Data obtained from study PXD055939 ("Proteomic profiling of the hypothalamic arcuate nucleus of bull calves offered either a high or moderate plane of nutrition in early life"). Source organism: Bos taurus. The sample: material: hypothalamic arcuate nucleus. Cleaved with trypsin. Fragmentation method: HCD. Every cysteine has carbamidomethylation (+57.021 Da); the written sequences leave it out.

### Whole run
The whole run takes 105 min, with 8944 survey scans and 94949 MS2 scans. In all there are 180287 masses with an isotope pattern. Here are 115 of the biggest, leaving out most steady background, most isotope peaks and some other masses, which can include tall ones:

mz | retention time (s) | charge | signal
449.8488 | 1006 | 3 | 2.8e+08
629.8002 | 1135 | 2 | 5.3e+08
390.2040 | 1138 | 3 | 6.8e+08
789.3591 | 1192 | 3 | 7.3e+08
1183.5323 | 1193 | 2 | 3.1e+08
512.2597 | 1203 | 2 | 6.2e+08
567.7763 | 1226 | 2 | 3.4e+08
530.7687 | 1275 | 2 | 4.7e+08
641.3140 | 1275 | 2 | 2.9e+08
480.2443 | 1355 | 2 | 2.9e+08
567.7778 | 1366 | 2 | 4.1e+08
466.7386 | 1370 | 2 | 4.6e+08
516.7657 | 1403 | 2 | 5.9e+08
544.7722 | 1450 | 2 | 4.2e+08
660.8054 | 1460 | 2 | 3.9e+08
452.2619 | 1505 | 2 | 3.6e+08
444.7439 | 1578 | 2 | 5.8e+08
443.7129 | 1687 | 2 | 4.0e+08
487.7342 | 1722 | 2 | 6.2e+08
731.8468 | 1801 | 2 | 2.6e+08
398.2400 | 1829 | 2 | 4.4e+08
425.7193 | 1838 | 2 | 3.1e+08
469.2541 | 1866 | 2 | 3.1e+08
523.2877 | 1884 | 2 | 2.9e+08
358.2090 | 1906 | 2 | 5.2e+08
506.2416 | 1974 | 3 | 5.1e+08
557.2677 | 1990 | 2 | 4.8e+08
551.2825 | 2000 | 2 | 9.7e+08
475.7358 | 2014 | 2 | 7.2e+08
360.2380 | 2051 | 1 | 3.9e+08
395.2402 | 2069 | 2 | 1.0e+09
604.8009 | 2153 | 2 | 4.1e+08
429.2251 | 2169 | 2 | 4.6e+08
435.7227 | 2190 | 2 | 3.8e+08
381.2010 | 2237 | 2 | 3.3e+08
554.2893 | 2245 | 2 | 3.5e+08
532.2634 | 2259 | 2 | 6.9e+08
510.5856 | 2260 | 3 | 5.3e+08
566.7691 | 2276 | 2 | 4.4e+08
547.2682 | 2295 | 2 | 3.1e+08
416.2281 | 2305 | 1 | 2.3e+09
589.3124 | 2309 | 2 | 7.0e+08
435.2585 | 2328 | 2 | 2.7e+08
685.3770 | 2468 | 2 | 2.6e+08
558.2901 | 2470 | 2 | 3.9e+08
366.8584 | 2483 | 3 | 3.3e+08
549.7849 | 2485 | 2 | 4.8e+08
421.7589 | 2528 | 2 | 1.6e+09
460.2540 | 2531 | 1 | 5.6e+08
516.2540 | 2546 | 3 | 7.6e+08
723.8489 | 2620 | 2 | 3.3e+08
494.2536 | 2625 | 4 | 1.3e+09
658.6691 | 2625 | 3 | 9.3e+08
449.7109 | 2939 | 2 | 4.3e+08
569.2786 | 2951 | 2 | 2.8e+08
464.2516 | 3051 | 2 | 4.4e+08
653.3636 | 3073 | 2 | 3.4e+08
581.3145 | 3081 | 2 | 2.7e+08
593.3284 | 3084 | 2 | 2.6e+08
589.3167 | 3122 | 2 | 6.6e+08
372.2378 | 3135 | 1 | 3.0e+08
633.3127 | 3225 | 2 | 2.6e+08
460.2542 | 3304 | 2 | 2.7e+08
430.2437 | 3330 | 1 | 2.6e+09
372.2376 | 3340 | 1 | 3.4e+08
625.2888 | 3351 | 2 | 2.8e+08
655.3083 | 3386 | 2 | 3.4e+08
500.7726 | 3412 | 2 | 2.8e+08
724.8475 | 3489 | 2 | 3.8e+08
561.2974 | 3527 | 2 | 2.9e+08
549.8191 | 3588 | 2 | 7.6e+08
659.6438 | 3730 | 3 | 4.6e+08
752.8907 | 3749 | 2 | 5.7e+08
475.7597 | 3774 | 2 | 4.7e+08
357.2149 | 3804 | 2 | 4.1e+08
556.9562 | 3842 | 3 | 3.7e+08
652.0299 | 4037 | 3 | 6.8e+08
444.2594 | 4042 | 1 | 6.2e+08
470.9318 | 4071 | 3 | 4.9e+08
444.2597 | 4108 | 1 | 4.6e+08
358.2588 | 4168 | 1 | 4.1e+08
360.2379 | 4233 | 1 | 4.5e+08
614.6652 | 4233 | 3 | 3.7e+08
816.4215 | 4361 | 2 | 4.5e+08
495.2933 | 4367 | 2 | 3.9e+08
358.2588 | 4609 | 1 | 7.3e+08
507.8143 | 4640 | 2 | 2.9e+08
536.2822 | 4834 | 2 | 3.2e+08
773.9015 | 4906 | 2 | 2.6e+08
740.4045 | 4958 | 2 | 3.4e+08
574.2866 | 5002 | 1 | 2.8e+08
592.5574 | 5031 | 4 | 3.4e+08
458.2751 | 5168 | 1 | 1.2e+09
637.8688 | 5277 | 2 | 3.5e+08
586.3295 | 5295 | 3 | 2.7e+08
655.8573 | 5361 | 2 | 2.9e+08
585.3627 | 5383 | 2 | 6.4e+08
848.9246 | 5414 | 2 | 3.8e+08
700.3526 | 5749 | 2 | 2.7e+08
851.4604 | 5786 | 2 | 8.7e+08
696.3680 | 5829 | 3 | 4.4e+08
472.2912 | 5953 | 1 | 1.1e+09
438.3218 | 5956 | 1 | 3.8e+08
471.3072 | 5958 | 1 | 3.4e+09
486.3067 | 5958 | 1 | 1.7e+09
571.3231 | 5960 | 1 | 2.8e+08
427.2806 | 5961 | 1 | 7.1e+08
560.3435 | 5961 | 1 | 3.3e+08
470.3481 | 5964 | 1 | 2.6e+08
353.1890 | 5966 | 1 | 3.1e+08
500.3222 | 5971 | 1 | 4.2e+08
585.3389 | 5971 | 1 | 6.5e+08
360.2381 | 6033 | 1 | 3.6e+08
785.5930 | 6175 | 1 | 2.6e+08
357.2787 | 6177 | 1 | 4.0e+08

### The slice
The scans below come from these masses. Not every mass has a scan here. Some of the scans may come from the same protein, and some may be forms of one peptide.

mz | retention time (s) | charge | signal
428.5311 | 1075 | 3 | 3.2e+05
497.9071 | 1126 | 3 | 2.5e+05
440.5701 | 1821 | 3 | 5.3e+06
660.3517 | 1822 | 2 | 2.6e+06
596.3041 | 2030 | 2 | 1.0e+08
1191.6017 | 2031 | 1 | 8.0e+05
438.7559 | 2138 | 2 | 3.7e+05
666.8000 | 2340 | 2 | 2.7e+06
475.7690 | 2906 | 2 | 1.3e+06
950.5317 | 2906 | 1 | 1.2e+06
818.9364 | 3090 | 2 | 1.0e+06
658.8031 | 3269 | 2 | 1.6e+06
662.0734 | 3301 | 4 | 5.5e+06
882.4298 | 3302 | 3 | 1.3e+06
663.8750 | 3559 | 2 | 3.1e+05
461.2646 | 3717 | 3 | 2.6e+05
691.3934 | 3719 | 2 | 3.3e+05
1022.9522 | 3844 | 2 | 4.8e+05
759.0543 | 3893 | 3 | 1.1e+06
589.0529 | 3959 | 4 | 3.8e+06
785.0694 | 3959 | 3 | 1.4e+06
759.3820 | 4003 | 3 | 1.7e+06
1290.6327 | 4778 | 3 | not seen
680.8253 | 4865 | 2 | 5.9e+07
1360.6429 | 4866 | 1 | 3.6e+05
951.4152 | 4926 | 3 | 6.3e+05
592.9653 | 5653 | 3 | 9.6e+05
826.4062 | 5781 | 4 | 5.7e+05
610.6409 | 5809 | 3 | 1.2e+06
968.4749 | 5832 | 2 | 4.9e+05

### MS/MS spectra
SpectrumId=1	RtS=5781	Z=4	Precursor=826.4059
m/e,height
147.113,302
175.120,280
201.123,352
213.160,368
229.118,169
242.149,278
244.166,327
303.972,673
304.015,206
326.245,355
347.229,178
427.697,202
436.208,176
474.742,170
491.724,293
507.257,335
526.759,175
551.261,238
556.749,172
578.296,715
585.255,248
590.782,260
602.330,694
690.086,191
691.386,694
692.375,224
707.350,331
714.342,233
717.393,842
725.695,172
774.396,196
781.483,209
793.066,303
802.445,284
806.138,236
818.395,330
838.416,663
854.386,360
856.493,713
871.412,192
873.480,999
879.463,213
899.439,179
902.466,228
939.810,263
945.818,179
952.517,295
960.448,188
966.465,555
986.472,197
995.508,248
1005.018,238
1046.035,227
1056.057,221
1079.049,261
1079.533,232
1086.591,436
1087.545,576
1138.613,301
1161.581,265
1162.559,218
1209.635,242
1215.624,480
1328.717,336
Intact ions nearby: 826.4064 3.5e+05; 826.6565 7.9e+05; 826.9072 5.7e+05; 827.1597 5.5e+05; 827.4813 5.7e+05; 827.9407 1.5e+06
Peak labels:
147.113: y1
347.229: y3
507.257: y4
578.296: y5
691.386: y6
838.416: y7
966.465: y8
1087.545: y19++
774.396: y20+++
242.149: b2
707.350: b6
854.386: b7
427.697: b7++
491.724: b8++
714.342: b12++
871.412: b22+++
474.742: y8-H2O++
1079.049: y19-NH3++
556.749: b9-NH3++
585.255: b10-NH3++
Proposed sequence: QLHEQAM(+15.99)QFGQLLTHLDTTQQM(+15.99)IACSLK
Chance of being right: 0.90
Other contenders: none close

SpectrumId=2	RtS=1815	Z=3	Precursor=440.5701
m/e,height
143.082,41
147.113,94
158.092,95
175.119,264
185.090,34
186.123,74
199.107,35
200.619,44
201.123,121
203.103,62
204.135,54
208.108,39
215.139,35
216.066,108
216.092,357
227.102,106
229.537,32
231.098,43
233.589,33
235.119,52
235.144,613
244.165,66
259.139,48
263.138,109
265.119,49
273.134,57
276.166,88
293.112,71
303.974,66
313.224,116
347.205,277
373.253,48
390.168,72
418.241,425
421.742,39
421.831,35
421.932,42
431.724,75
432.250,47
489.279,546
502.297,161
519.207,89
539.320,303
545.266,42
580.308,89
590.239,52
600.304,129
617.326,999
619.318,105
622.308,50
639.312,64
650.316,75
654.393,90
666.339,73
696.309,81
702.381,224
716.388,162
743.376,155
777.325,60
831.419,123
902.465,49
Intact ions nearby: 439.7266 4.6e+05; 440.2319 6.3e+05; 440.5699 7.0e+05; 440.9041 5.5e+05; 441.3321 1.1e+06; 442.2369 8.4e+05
Peak labels:
175.119: y1
276.166: y2
347.205: y3
418.241: y4
489.279: y5
313.224: b3
539.320: b5
702.381: b6
831.419: b7
902.465: b8
158.092: y1-NH3
259.139: y2-NH3
200.619: y4-H2O++
600.304: y6-H2O
390.168: internal PEY
519.207: internal PEYE
Proposed sequence: KLAPEYEAAATR
Chance of being right: 0.99
Other contenders: none close

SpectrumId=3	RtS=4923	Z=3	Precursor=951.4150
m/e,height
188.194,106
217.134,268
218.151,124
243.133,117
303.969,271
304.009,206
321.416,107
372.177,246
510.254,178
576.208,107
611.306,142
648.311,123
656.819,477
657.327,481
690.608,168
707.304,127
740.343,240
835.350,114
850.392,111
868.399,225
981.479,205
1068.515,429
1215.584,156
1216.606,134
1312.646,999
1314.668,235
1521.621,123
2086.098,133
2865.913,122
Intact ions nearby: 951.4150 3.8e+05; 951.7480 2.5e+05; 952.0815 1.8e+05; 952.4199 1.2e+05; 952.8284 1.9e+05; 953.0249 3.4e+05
Peak labels: no ion series assigned
Proposed sequence: no reliable match

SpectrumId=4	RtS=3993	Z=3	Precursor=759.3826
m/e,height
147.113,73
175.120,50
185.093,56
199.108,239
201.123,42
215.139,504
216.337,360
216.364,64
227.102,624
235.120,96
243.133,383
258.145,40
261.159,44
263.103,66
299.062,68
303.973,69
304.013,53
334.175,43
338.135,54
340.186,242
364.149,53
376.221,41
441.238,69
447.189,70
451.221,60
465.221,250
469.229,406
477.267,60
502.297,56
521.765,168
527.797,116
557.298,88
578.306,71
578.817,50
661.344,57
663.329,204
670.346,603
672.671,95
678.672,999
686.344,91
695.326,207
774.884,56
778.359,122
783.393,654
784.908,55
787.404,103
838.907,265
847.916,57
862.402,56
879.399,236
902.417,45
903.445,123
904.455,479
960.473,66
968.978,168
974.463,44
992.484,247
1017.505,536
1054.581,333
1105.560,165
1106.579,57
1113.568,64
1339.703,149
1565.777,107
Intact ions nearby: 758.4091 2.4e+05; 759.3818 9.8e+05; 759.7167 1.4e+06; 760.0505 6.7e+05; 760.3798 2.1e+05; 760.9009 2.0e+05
Peak labels:
147.113: y1
376.221: y3
477.267: y4
663.329: y6
778.359: y7
879.399: y8
992.484: y9
1105.560: y10
670.346: y12++
1565.777: y14
783.393: y14++
847.916: y15++
904.455: y16++
968.978: y17++
1017.505: y18++
678.672: y18+++
243.133: b2
340.186: b3
469.229: b4
258.145: y2-NH3
661.344: y12-H2O++
774.884: y14-NH3++
838.907: y15-H2O++
960.473: y17-NH3++
451.221: b4-H2O
215.139: a2
441.238: a4
199.108: internal EP-CO
227.102: internal EP
235.120: internal PH
695.326: internal PELEPE
Proposed sequence: LEPELEPEPHLLTN(+0.98)GETTQK
Chance of being right: 0.99
Other contenders: none close

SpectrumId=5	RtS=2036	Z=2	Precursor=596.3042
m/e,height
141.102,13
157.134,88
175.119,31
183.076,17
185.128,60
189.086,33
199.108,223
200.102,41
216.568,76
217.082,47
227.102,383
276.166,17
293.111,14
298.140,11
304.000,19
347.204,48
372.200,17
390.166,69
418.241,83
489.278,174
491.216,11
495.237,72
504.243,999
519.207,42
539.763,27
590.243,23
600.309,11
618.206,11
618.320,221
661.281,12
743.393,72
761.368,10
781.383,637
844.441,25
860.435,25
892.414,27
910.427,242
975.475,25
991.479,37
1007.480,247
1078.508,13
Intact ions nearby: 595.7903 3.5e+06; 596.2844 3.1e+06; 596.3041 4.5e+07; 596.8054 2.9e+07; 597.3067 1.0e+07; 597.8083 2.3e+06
Compared with scan 2, this peptide measures about 128.09 Da lighter. Recurring here: that scan's y1, y2, y3, y4 and y5. Moved by the same mass: scan 2's b3 to 185.128 (b2 here).
Peak labels:
175.119: y1
276.166: y2
347.204: y3
418.241: y4
489.278: y5
618.320: y6
781.383: y7
910.427: y8
1007.480: y9
504.243: y9++
1078.508: y10
539.763: y10++
185.128: b2
600.309: y6-H2O
892.414: y8-H2O
495.237: y9-H2O++
157.134: a2
199.108: internal PE-CO
227.102: internal PE
293.111: internal EY
298.140: internal APE
390.166: internal PEY
519.207: internal PEYE
590.243: internal PEYEA
661.281: internal PEYEAA
Proposed sequence: LAPEYEAAATR
Chance of being right: 0.99
Other contenders: none close

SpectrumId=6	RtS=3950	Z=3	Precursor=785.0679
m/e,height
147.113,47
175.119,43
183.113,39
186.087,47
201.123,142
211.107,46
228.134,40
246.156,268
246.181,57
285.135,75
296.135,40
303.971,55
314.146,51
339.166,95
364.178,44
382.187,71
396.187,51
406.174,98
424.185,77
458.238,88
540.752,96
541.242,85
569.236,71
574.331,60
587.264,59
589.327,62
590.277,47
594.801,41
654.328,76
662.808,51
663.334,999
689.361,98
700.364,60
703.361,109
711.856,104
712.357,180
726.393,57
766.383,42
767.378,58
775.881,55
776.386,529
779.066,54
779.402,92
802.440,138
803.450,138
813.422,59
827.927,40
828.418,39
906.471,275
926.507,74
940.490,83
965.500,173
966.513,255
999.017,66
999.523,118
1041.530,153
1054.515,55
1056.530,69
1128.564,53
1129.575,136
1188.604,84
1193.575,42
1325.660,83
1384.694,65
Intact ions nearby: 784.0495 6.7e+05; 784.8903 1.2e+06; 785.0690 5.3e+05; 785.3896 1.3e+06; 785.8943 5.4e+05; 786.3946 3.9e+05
Peak labels:
175.119: y1
246.156: y2
458.238: y4
700.364: y6
828.418: y7
1056.530: y9
1193.575: y10
906.471: y16++
999.017: y18++
1054.515: b19++
285.135: y5-H2O++
211.107: b2-H2O
339.166: b3-H2O
396.187: b4-H2O
201.123: a2
779.066: precursor-H2O+++
779.402: precursor-NH3+++
296.135: internal AHS
314.146: internal QGQ
999.523: y18++ M+1
Proposed sequence: EVQGQPLAHSLHDLQLEPDAR
Chance of being right: 0.90
Other contenders: none close
Likely interfering peptide: QGGPTYYIDTNALR [z=2] - b2 186.087, y5 574.331, y6 689.361, y7 802.440, y8 965.500, y9 1128.564

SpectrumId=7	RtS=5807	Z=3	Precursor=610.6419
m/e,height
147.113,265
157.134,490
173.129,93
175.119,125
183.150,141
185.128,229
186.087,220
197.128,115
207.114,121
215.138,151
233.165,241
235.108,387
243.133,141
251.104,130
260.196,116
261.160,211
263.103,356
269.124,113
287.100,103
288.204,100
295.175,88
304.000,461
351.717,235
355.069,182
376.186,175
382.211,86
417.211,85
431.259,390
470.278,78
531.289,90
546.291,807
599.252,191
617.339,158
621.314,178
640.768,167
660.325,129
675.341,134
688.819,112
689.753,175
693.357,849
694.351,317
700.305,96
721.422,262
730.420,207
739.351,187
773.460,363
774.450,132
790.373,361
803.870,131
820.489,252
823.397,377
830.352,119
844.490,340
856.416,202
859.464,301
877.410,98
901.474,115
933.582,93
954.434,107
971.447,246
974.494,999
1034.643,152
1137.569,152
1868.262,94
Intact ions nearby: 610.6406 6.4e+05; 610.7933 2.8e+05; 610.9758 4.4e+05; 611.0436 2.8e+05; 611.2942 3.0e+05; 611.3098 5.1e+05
Peak labels:
147.113: y1
260.196: y2
431.259: y4
546.291: y5
693.357: y6
856.416: y7
971.447: y8
823.397: y13++
185.128: b2
470.278: b4
617.339: b5
730.420: b6
859.464: b7
974.494: b8
1137.569: b9
675.341: y6-H2O
954.434: y8-NH3
157.134: a2
215.138: internal LE-CO
233.165: internal FL-CO
235.108: internal FD-CO
243.133: internal LE
261.160: internal FL
263.103: internal FD
287.100: internal DGN
Proposed sequence: ALERFLEDYFDGNLK
Chance of being right: 0.99
Other contenders: none close

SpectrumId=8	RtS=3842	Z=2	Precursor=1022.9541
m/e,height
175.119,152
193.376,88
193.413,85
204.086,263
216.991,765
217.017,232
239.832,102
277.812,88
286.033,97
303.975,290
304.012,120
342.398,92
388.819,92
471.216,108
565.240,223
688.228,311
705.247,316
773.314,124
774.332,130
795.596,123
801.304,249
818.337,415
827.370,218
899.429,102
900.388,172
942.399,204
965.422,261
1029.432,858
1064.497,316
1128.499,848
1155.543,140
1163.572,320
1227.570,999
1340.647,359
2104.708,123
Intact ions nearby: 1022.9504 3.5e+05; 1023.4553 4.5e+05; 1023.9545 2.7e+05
Peak labels:
175.119: y1
565.240: y4
827.370: y6
942.399: y7
1029.432: y8
1128.499: y9
1227.570: y10
1340.647: y11
705.247: b6
818.337: b7
1064.497: y9-CH4SO
1163.572: y10-CH4SO
688.228: b6-NH3
801.304: b7-NH3
900.388: b8-NH3
471.216: internal DNQI
Proposed sequence: TDMDNQIVVSDYVQM(+15.99)DR
Chance of being right: 0.99
Other contenders: none close

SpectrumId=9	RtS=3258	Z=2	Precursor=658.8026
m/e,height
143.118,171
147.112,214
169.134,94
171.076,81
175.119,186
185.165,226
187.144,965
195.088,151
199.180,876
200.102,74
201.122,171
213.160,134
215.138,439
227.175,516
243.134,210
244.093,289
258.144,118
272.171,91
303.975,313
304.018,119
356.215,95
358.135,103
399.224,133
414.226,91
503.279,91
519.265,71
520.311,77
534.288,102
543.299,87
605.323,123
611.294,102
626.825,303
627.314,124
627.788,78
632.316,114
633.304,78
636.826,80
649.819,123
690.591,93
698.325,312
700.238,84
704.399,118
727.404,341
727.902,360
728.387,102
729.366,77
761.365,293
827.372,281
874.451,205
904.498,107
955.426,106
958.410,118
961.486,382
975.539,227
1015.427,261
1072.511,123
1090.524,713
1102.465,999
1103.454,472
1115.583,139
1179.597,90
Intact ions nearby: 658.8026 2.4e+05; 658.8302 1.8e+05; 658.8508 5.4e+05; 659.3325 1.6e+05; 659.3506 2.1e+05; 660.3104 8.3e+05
Peak labels:
175.119: y1
611.294: y4
698.325: y5
827.372: y6
958.410: y7
1015.427: y8
1102.465: y9
215.138: b2
187.144: a2
258.144: internal LSG
Proposed sequence: TLSGMESYCIR
Chance of being right: 0.99
Other contenders: none close

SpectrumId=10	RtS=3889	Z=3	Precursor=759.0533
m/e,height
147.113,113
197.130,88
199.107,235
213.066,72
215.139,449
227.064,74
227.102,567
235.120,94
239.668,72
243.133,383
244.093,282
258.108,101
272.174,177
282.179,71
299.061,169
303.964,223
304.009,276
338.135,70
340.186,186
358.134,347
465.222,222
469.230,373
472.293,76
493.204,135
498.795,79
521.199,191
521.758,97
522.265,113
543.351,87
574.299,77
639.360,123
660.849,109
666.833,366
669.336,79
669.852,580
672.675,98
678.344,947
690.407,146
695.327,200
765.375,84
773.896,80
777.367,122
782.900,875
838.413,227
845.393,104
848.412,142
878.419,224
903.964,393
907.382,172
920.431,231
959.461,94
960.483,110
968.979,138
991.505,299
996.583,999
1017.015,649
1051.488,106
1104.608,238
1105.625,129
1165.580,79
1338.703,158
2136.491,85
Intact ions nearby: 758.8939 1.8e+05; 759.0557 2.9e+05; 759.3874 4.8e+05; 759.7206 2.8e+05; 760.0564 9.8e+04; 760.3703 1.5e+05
Compared with scan 4, the neutral mass is about 0.99 Da lighter. Shared peaks include scan 4's b2, b3, b4 and y1. Moved by the same mass, divided by the ion's charge: scan 4's y7 to 777.367, y8 to 878.419, y9 to 991.505, y12++ to 669.852, y14++ to 782.900.
Peak labels:
147.113: y1
777.367: y7
878.419: y8
991.505: y9
1338.703: y12
669.852: y12++
782.900: y14++
903.964: y16++
1017.015: y18++
678.344: y18+++
243.133: b2
340.186: b3
469.230: b4
660.849: y12-H2O++
773.896: y14-H2O++
838.413: y15-H2O++
215.139: a2
574.299: internal PEPHL
695.327: internal PELEPE
Proposed sequence: LEPELEPEPHLLTNGETTQK
Chance of being right: 0.99
Other contenders: none close

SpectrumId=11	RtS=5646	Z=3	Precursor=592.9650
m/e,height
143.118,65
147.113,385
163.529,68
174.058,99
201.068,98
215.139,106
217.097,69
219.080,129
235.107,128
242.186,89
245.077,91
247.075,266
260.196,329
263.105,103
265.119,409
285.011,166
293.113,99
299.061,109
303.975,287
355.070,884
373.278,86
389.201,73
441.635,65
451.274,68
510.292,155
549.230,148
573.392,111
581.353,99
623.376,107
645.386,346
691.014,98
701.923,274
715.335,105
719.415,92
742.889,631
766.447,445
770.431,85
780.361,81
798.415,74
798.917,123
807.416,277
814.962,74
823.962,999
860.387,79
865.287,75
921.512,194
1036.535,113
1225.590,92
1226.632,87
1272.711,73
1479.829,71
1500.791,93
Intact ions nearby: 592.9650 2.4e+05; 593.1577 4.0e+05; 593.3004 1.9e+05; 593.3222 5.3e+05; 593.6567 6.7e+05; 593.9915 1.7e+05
Peak labels:
147.113: y1
260.196: y2
510.292: y4
623.376: y5
742.889: y13++
807.416: y14++
293.113: b2
242.186: y2-H2O
798.415: y14-H2O++
265.119: a2
798.917: y14-H2O++ M+1
Proposed sequence: YEGGRELSDFISYLK
Chance of being right: 0.99
Other contenders: none close

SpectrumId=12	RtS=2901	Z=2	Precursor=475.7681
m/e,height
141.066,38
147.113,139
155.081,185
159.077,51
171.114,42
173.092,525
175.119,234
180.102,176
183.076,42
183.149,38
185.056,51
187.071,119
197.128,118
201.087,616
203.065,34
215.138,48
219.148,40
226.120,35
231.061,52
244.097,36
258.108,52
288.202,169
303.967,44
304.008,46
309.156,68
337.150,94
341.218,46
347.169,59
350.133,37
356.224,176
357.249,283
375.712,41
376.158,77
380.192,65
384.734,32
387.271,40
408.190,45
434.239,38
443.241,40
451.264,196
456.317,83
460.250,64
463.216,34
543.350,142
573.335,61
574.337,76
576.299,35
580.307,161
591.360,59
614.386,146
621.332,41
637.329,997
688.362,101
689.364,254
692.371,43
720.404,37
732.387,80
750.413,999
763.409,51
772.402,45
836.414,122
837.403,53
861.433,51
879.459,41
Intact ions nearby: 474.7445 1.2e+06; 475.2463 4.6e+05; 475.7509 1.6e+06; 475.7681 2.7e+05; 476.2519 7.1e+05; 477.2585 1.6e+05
Peak labels:
147.113: y1
357.249: y3
456.317: y4
543.350: y5
614.386: y6
356.224: y7++
384.734: y8++
183.076: b2
337.150: b4
408.190: b5
155.081: a2
309.156: a4
380.192: a5
Proposed sequence: (-17.03)-QAGPASVPLK
Chance of being right: 0.99
Other contenders: none close

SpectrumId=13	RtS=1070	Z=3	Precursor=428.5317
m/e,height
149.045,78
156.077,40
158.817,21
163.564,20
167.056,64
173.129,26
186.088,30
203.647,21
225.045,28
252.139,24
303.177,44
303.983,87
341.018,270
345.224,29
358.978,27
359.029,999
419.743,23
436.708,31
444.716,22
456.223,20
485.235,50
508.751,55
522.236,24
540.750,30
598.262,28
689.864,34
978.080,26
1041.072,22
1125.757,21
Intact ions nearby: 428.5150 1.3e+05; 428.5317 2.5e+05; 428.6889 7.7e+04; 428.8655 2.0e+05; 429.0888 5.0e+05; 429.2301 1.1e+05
Peak labels:
345.224: y3
436.708: y7++
485.235: y8++
186.088: b2
540.750: y9-H2O++
598.262: y10-NH3++
Proposed sequence: ANEPNHM(+15.99)ELGR
Chance of being right: 0.90
Other contenders: none close

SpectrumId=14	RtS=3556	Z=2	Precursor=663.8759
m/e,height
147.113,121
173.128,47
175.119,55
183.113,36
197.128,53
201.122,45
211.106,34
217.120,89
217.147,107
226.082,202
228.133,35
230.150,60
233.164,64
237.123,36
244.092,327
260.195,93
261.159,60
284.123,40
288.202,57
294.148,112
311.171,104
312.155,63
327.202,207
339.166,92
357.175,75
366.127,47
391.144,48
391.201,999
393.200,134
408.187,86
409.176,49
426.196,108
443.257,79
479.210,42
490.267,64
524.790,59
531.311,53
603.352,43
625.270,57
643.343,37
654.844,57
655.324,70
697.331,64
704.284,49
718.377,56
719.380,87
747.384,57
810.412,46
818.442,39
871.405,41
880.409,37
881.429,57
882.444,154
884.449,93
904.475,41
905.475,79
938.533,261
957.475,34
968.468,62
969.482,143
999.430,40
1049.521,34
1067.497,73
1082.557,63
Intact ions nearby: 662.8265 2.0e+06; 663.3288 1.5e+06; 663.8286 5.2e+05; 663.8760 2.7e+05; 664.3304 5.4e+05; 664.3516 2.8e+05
Peak labels:
147.113: y1
443.257: y5
643.343: y7
938.533: y10
261.159: b2
201.122: y2-NH3
524.790: y11-H2O++
233.164: a2
Proposed sequence: IFQPVVEAPGAAK
Chance of being right: 0.90
Other contenders: none close
Likely interfering peptide: ENLSYDLVPM(+15.99)K [z=2] - b2 244.092, y2 294.148, b3 357.175, y3 391.201, y4 490.267, y5 603.352, y6 718.377, y8 968.468

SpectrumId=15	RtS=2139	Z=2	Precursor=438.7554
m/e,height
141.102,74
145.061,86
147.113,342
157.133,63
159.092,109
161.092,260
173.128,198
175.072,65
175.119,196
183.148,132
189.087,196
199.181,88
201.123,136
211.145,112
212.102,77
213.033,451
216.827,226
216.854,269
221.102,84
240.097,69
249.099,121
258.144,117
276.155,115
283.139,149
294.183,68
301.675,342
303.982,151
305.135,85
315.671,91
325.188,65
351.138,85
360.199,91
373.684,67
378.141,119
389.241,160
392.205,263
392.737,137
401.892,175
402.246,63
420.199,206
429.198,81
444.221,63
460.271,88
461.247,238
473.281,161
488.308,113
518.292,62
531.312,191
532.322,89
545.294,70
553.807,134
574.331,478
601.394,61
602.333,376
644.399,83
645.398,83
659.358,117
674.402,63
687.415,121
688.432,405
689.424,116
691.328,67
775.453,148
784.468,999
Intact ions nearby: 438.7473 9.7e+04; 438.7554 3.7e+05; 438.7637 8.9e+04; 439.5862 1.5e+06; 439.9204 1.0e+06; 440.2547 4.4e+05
Peak labels:
147.113: y1
276.155: y2
389.241: y3
488.308: y4
601.394: y5
688.432: y6
775.453: y7
189.087: b2
258.144: y2-H2O
161.092: a2
Proposed sequence: TSSLVLEK
Chance of being right: 0.99
Other contenders: none close
Likely interfering peptide: LPANHPLLTGQR [z=3] - y1 175.119, b2 211.145, y3 360.199, y4 461.247, y5 574.331, y6 687.415, y7 784.468

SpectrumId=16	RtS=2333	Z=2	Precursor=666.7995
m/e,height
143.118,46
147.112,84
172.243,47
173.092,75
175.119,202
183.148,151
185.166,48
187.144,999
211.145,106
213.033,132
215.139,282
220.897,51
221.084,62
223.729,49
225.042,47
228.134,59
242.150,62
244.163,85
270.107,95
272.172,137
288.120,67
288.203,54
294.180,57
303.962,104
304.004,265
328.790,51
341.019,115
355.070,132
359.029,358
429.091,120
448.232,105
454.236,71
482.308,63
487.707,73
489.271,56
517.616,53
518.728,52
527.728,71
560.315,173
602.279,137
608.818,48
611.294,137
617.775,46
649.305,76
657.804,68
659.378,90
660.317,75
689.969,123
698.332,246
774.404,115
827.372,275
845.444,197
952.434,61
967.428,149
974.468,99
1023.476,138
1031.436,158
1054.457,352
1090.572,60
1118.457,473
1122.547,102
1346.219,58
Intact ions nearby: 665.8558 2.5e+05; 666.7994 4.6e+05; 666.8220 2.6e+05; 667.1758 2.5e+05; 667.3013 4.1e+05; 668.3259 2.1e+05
Compared with scan 9, the neutral mass is about 15.99 Da heavier. Recurring here: scan 9's b2, y1, y4, y5 and y6. Moved by the same mass: that scan's y8 to 1031.436, y9 to 1118.457.
Peak labels:
175.119: y1
288.203: y2
448.232: y3
611.294: y4
698.332: y5
827.372: y6
487.707: y7++
1031.436: y8
1118.457: y9
215.139: b2
967.428: y8-CH4SO
1054.457: y9-CH4SO
187.144: a2
Proposed sequence: TLSGM(+15.99)ESYCIR
Chance of being right: 0.99
Other contenders: none close

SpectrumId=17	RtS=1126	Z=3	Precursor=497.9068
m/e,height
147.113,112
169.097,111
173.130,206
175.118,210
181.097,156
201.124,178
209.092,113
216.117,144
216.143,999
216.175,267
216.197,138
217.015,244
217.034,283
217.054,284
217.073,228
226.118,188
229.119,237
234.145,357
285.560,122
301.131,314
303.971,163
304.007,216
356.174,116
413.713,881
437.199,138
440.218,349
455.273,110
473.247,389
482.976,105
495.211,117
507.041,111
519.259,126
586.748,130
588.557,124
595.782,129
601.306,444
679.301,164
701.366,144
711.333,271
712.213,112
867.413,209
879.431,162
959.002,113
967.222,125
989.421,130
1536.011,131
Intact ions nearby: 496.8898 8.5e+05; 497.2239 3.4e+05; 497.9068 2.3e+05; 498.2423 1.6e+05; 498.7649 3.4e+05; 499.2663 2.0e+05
Peak labels:
147.113: y1
234.145: y2
356.174: y6++
879.431: y8
440.218: y8++
519.259: y10++
209.092: b2-H2O
437.199: b4-H2O
Proposed sequence: EPVESAPAPHQDSK
Chance of being right: 0.90
Other contenders: none close

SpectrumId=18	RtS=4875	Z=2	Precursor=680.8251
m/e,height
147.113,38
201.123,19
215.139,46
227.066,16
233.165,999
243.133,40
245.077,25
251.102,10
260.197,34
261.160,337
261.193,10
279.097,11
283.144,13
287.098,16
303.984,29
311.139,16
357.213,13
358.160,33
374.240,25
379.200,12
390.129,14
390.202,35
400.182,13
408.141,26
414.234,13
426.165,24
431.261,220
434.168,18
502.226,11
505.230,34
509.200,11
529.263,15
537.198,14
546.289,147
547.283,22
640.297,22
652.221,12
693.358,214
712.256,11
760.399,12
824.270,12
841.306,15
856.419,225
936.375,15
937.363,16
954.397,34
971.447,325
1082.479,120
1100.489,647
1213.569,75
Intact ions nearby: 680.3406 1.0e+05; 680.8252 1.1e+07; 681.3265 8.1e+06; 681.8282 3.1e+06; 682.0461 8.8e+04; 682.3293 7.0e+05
Compared with scan 7, this peptide measures about 469.27 Da lighter. Recurring here: scan 7's y1, y2, y4, y5, y6, y7 and y8. Moved by the same mass: that scan's b6 to 261.160 (b2 here), b7 to 390.202 (b3 here), b8 to 505.230 (b4 here).
Peak labels:
147.113: y1
260.197: y2
374.240: y3
431.261: y4
546.289: y5
693.358: y6
856.419: y7
971.447: y8
1100.489: y9
1213.569: y10
261.160: b2
390.202: b3
505.230: b4
357.213: y3-NH3
414.234: y4-NH3
529.263: y5-NH3
1082.479: y9-H2O
233.165: a2
215.139: internal LE-CO
227.066: internal ED-H2O
243.133: internal LE
245.077: internal ED
251.102: internal DY-CO
279.097: internal DY
283.144: internal YF-CO
287.098: internal DGN
311.139: internal YF
358.160: internal LED
390.129: internal EDY-H2O
400.182: internal DGNL
408.141: internal EDY
426.165: internal DYF
434.168: internal FDGN
Proposed sequence: FLEDYFDGNLK
Chance of being right: 0.99
Other contenders: none close

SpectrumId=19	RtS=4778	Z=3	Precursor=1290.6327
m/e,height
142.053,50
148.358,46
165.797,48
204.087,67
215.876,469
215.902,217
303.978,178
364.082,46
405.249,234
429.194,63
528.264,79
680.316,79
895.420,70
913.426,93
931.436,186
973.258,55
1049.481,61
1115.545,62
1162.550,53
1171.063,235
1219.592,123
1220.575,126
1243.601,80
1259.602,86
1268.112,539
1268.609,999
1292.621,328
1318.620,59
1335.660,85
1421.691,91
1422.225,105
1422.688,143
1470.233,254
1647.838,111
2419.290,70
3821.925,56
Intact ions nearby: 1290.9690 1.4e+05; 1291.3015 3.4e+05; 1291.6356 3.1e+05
Peak labels:
680.316: y6
1292.621: y12
1421.691: y13
1171.063: y22++
1219.592: y23++
1268.112: y24++
1470.233: y28++
429.194: b4
528.264: b5
931.436: b9
1335.660: b13
1162.550: y22-NH3++
1259.602: y24-NH3++
913.426: b9-H2O
405.249: internal PPPL
1268.609: y24++ M+1
1422.688: y13 M+1
Proposed sequence: ALDEVTSSQPPPLPPPPPAAQETQEPSLSLDSEETSK
Chance of being right: 0.90
Other contenders: none close

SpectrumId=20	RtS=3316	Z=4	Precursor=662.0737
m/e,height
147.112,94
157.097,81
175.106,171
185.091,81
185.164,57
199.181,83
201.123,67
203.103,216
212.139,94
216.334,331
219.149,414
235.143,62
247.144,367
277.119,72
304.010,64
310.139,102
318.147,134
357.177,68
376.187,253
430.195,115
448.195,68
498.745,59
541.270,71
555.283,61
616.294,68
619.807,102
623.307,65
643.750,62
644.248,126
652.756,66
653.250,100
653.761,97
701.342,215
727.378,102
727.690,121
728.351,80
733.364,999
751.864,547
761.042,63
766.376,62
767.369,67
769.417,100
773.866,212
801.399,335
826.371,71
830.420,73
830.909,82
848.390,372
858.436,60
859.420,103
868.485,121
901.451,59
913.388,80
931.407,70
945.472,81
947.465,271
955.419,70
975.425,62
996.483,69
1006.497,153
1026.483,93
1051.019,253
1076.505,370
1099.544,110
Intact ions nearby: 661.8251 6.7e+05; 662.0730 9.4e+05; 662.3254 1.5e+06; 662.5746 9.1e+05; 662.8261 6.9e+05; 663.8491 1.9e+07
Peak labels:
147.112: y1
616.294: y5
859.420: y7
996.483: y8
498.745: y8++
555.283: y9++
619.807: y10++
701.342: y11++
751.864: y12++
801.399: y13++
901.451: y15++
1051.019: y18++
1099.544: y19++
733.364: y19+++
203.103: b2
448.195: b5
931.407: b10
185.091: b2-H2O
430.195: b5-H2O
826.371: b9-H2O
913.388: b10-H2O
1026.483: b11-H2O
1006.497: b19-H2O++
175.106: a2
201.123: internal SL
310.139: internal PPD
Proposed sequence: TTSGTPPDSSLVTYELHSRPEQDK
Chance of being right: 0.99
Other contenders: none close

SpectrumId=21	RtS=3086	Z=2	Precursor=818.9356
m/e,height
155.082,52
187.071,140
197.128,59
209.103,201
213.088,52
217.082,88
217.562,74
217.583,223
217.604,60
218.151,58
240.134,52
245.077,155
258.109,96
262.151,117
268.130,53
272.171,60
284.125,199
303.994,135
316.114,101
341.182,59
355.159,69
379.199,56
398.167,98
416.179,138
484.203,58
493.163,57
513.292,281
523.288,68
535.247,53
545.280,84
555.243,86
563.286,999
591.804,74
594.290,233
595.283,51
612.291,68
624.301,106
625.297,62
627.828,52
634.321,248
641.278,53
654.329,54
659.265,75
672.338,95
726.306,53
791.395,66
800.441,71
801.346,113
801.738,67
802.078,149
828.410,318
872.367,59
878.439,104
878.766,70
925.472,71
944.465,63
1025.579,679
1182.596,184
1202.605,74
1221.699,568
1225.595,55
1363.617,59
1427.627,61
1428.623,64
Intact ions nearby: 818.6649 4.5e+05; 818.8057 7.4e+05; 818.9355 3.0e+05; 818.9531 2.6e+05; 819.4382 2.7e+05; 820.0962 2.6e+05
Peak labels:
272.171: y2
1025.579: y11
513.292: y11++
1221.699: y13
187.071: b2
258.109: b3
416.179: b5
612.291: b7
398.167: b5-H2O
594.290: b7-H2O
523.288: internal PVPAGT
Proposed sequence: GEAGTPVPAGTTAAAIPR
Chance of being right: 0.90
Other contenders: none close

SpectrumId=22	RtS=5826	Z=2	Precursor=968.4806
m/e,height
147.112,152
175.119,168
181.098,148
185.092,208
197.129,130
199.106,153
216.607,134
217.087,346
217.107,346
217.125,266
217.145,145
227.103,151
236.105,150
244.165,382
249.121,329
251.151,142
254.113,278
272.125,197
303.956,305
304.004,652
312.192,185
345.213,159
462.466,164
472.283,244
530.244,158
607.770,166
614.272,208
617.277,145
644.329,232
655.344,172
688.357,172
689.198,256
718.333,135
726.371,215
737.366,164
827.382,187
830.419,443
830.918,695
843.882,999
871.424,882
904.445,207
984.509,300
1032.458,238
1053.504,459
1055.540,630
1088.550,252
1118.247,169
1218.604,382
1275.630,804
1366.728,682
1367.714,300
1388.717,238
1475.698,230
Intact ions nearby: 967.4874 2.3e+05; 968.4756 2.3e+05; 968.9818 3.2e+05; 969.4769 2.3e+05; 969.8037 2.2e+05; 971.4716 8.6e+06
Peak labels:
147.112: y1
244.165: y2
345.213: y3
655.344: y5
726.371: y6
1055.540: y9
1218.604: y10
1275.630: y11
1388.717: y12
830.419: y15++
718.333: b7
249.121: a2
254.113: internal PSS-H2O
272.125: internal PSS
830.918: y15++ M+1
Proposed sequence: EFPSSLGYSELAFYTPK
Chance of being right: 0.90
Other contenders: none close

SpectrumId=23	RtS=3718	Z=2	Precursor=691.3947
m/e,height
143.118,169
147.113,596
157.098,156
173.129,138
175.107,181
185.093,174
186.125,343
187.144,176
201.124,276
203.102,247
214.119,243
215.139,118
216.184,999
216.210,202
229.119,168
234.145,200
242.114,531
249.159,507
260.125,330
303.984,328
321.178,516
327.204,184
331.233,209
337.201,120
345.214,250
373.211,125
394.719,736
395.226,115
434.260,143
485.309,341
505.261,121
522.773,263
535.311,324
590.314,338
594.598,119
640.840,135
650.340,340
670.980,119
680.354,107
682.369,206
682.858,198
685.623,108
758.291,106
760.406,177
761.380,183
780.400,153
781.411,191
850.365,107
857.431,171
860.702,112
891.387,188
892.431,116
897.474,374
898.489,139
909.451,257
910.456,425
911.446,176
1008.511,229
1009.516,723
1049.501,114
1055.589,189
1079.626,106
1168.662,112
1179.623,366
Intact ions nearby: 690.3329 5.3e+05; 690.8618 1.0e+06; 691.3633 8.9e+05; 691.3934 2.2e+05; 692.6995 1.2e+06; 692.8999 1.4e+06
Peak labels:
147.113: y1
485.309: y4
1055.589: y9
1168.662: y10
214.119: b2
327.204: b3
897.474: b8
186.125: a2
Proposed sequence: NVLAEVRDPLQK
Chance of being right: 0.90
Other contenders: none close
Likely interfering peptide: TTGIVETHFTFK [z=2] - b2 203.102, b3 260.125, b4 373.211, y7 909.451, y8 1008.511

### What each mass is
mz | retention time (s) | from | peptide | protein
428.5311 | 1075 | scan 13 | ANEPNHM(+15.99)ELGR | VPS18
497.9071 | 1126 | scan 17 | EPVESAPAPHQDSK | DIDO1
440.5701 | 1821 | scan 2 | KLAPEYEAAATR | PDIA3
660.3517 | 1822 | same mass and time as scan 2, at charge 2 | KLAPEYEAAATR | PDIA3
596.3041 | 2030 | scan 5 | LAPEYEAAATR | PDIA3
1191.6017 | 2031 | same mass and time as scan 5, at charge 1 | LAPEYEAAATR | PDIA3
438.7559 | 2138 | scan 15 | TSSLVLEK | TEX2
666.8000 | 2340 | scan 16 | TLSGM(+15.99)ESYCIR | CCT4
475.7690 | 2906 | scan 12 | (-17.03)-QAGPASVPLK | PDIA3
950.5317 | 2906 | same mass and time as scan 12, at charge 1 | (-17.03)-QAGPASVPLK | PDIA3
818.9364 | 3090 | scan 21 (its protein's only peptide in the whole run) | GEAGTPVPAGTTAAAIPR | NUMBL (rests on one peptide)
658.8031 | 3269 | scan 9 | TLSGMESYCIR | CCT4
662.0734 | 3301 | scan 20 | TTSGTPPDSSLVTYELHSRPEQDK | DCTN2
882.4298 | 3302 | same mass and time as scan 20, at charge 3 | TTSGTPPDSSLVTYELHSRPEQDK | DCTN2
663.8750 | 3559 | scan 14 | IFQPVVEAPGAAK | DIDO1
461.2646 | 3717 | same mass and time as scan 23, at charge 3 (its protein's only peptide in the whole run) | NVLAEVRDPLQK | PYCARD (rests on one peptide)
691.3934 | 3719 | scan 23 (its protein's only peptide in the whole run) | NVLAEVRDPLQK | PYCARD (rests on one peptide)
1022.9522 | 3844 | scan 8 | TDMDNQIVVSDYVQM(+15.99)DR | CCT4
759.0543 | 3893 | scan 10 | LEPELEPEPHLLTNGETTQK | DBN1
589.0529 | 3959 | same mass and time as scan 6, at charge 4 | EVQGQPLAHSLHDLQLEPDAR | COL18A1
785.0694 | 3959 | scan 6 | EVQGQPLAHSLHDLQLEPDAR | COL18A1
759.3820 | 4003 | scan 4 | LEPELEPEPHLLTN(+0.98)GETTQK | DBN1
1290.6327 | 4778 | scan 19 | ALDEVTSSQPPPLPPPPPAAQETQEPSLSLDSEETSK | DBN1
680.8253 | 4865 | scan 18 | FLEDYFDGNLK | PDIA3
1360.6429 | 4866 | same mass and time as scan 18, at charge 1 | FLEDYFDGNLK | PDIA3
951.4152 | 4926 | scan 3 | unknown | -
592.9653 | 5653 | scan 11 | YEGGRELSDFISYLK | PDIA3
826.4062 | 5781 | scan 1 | QLHEQAM(+15.99)QFGQLLTHLDTTQQM(+15.99)IACSLK | DCTN2
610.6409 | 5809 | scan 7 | ALERFLEDYFDGNLK | PDIA3
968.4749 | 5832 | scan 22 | EFPSSLGYSELAFYTPK | VPS18

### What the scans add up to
- Scans 1 and 20: 2 peptides of Dynactin subunit 2 (DCTN2, Q3ZCF0). These scans cover residues 196-219 and 340-367 of its 403 residues.
- Scans 2, 5, 7, 11, 12 and 18: 6 peptides of Protein disulfide-isomerase A3 (PDIA3, P38657). These scans cover residues 62-73, 131-140, 348-362 and 467-481 of its 505 residues.
- Scans 4, 10 and 19: 2 peptides of Drebrin (DBN1, A0A3S5ZP47). These scans cover residues 401-437 and 626-645 of its 706 residues.
- Scans 8, 9 and 16: 2 peptides of T-complex protein 1 subunit delta (CCT4, Q2T9X2). These scans cover residues 261-277 and 445-455 of its 542 residues.
- Scans 13 and 22: 2 peptides of Vacuolar protein sorting-associated protein 18 homolog (VPS18, A6QR33). These scans cover residues 84-94 and 260-276 of its 973 residues.
- Scans 14 and 17: 2 peptides of Death-inducer obliterator 1 (DIDO1, E1BCR2). These scans cover residues 383-395 and 1339-1352 of its 2196 residues.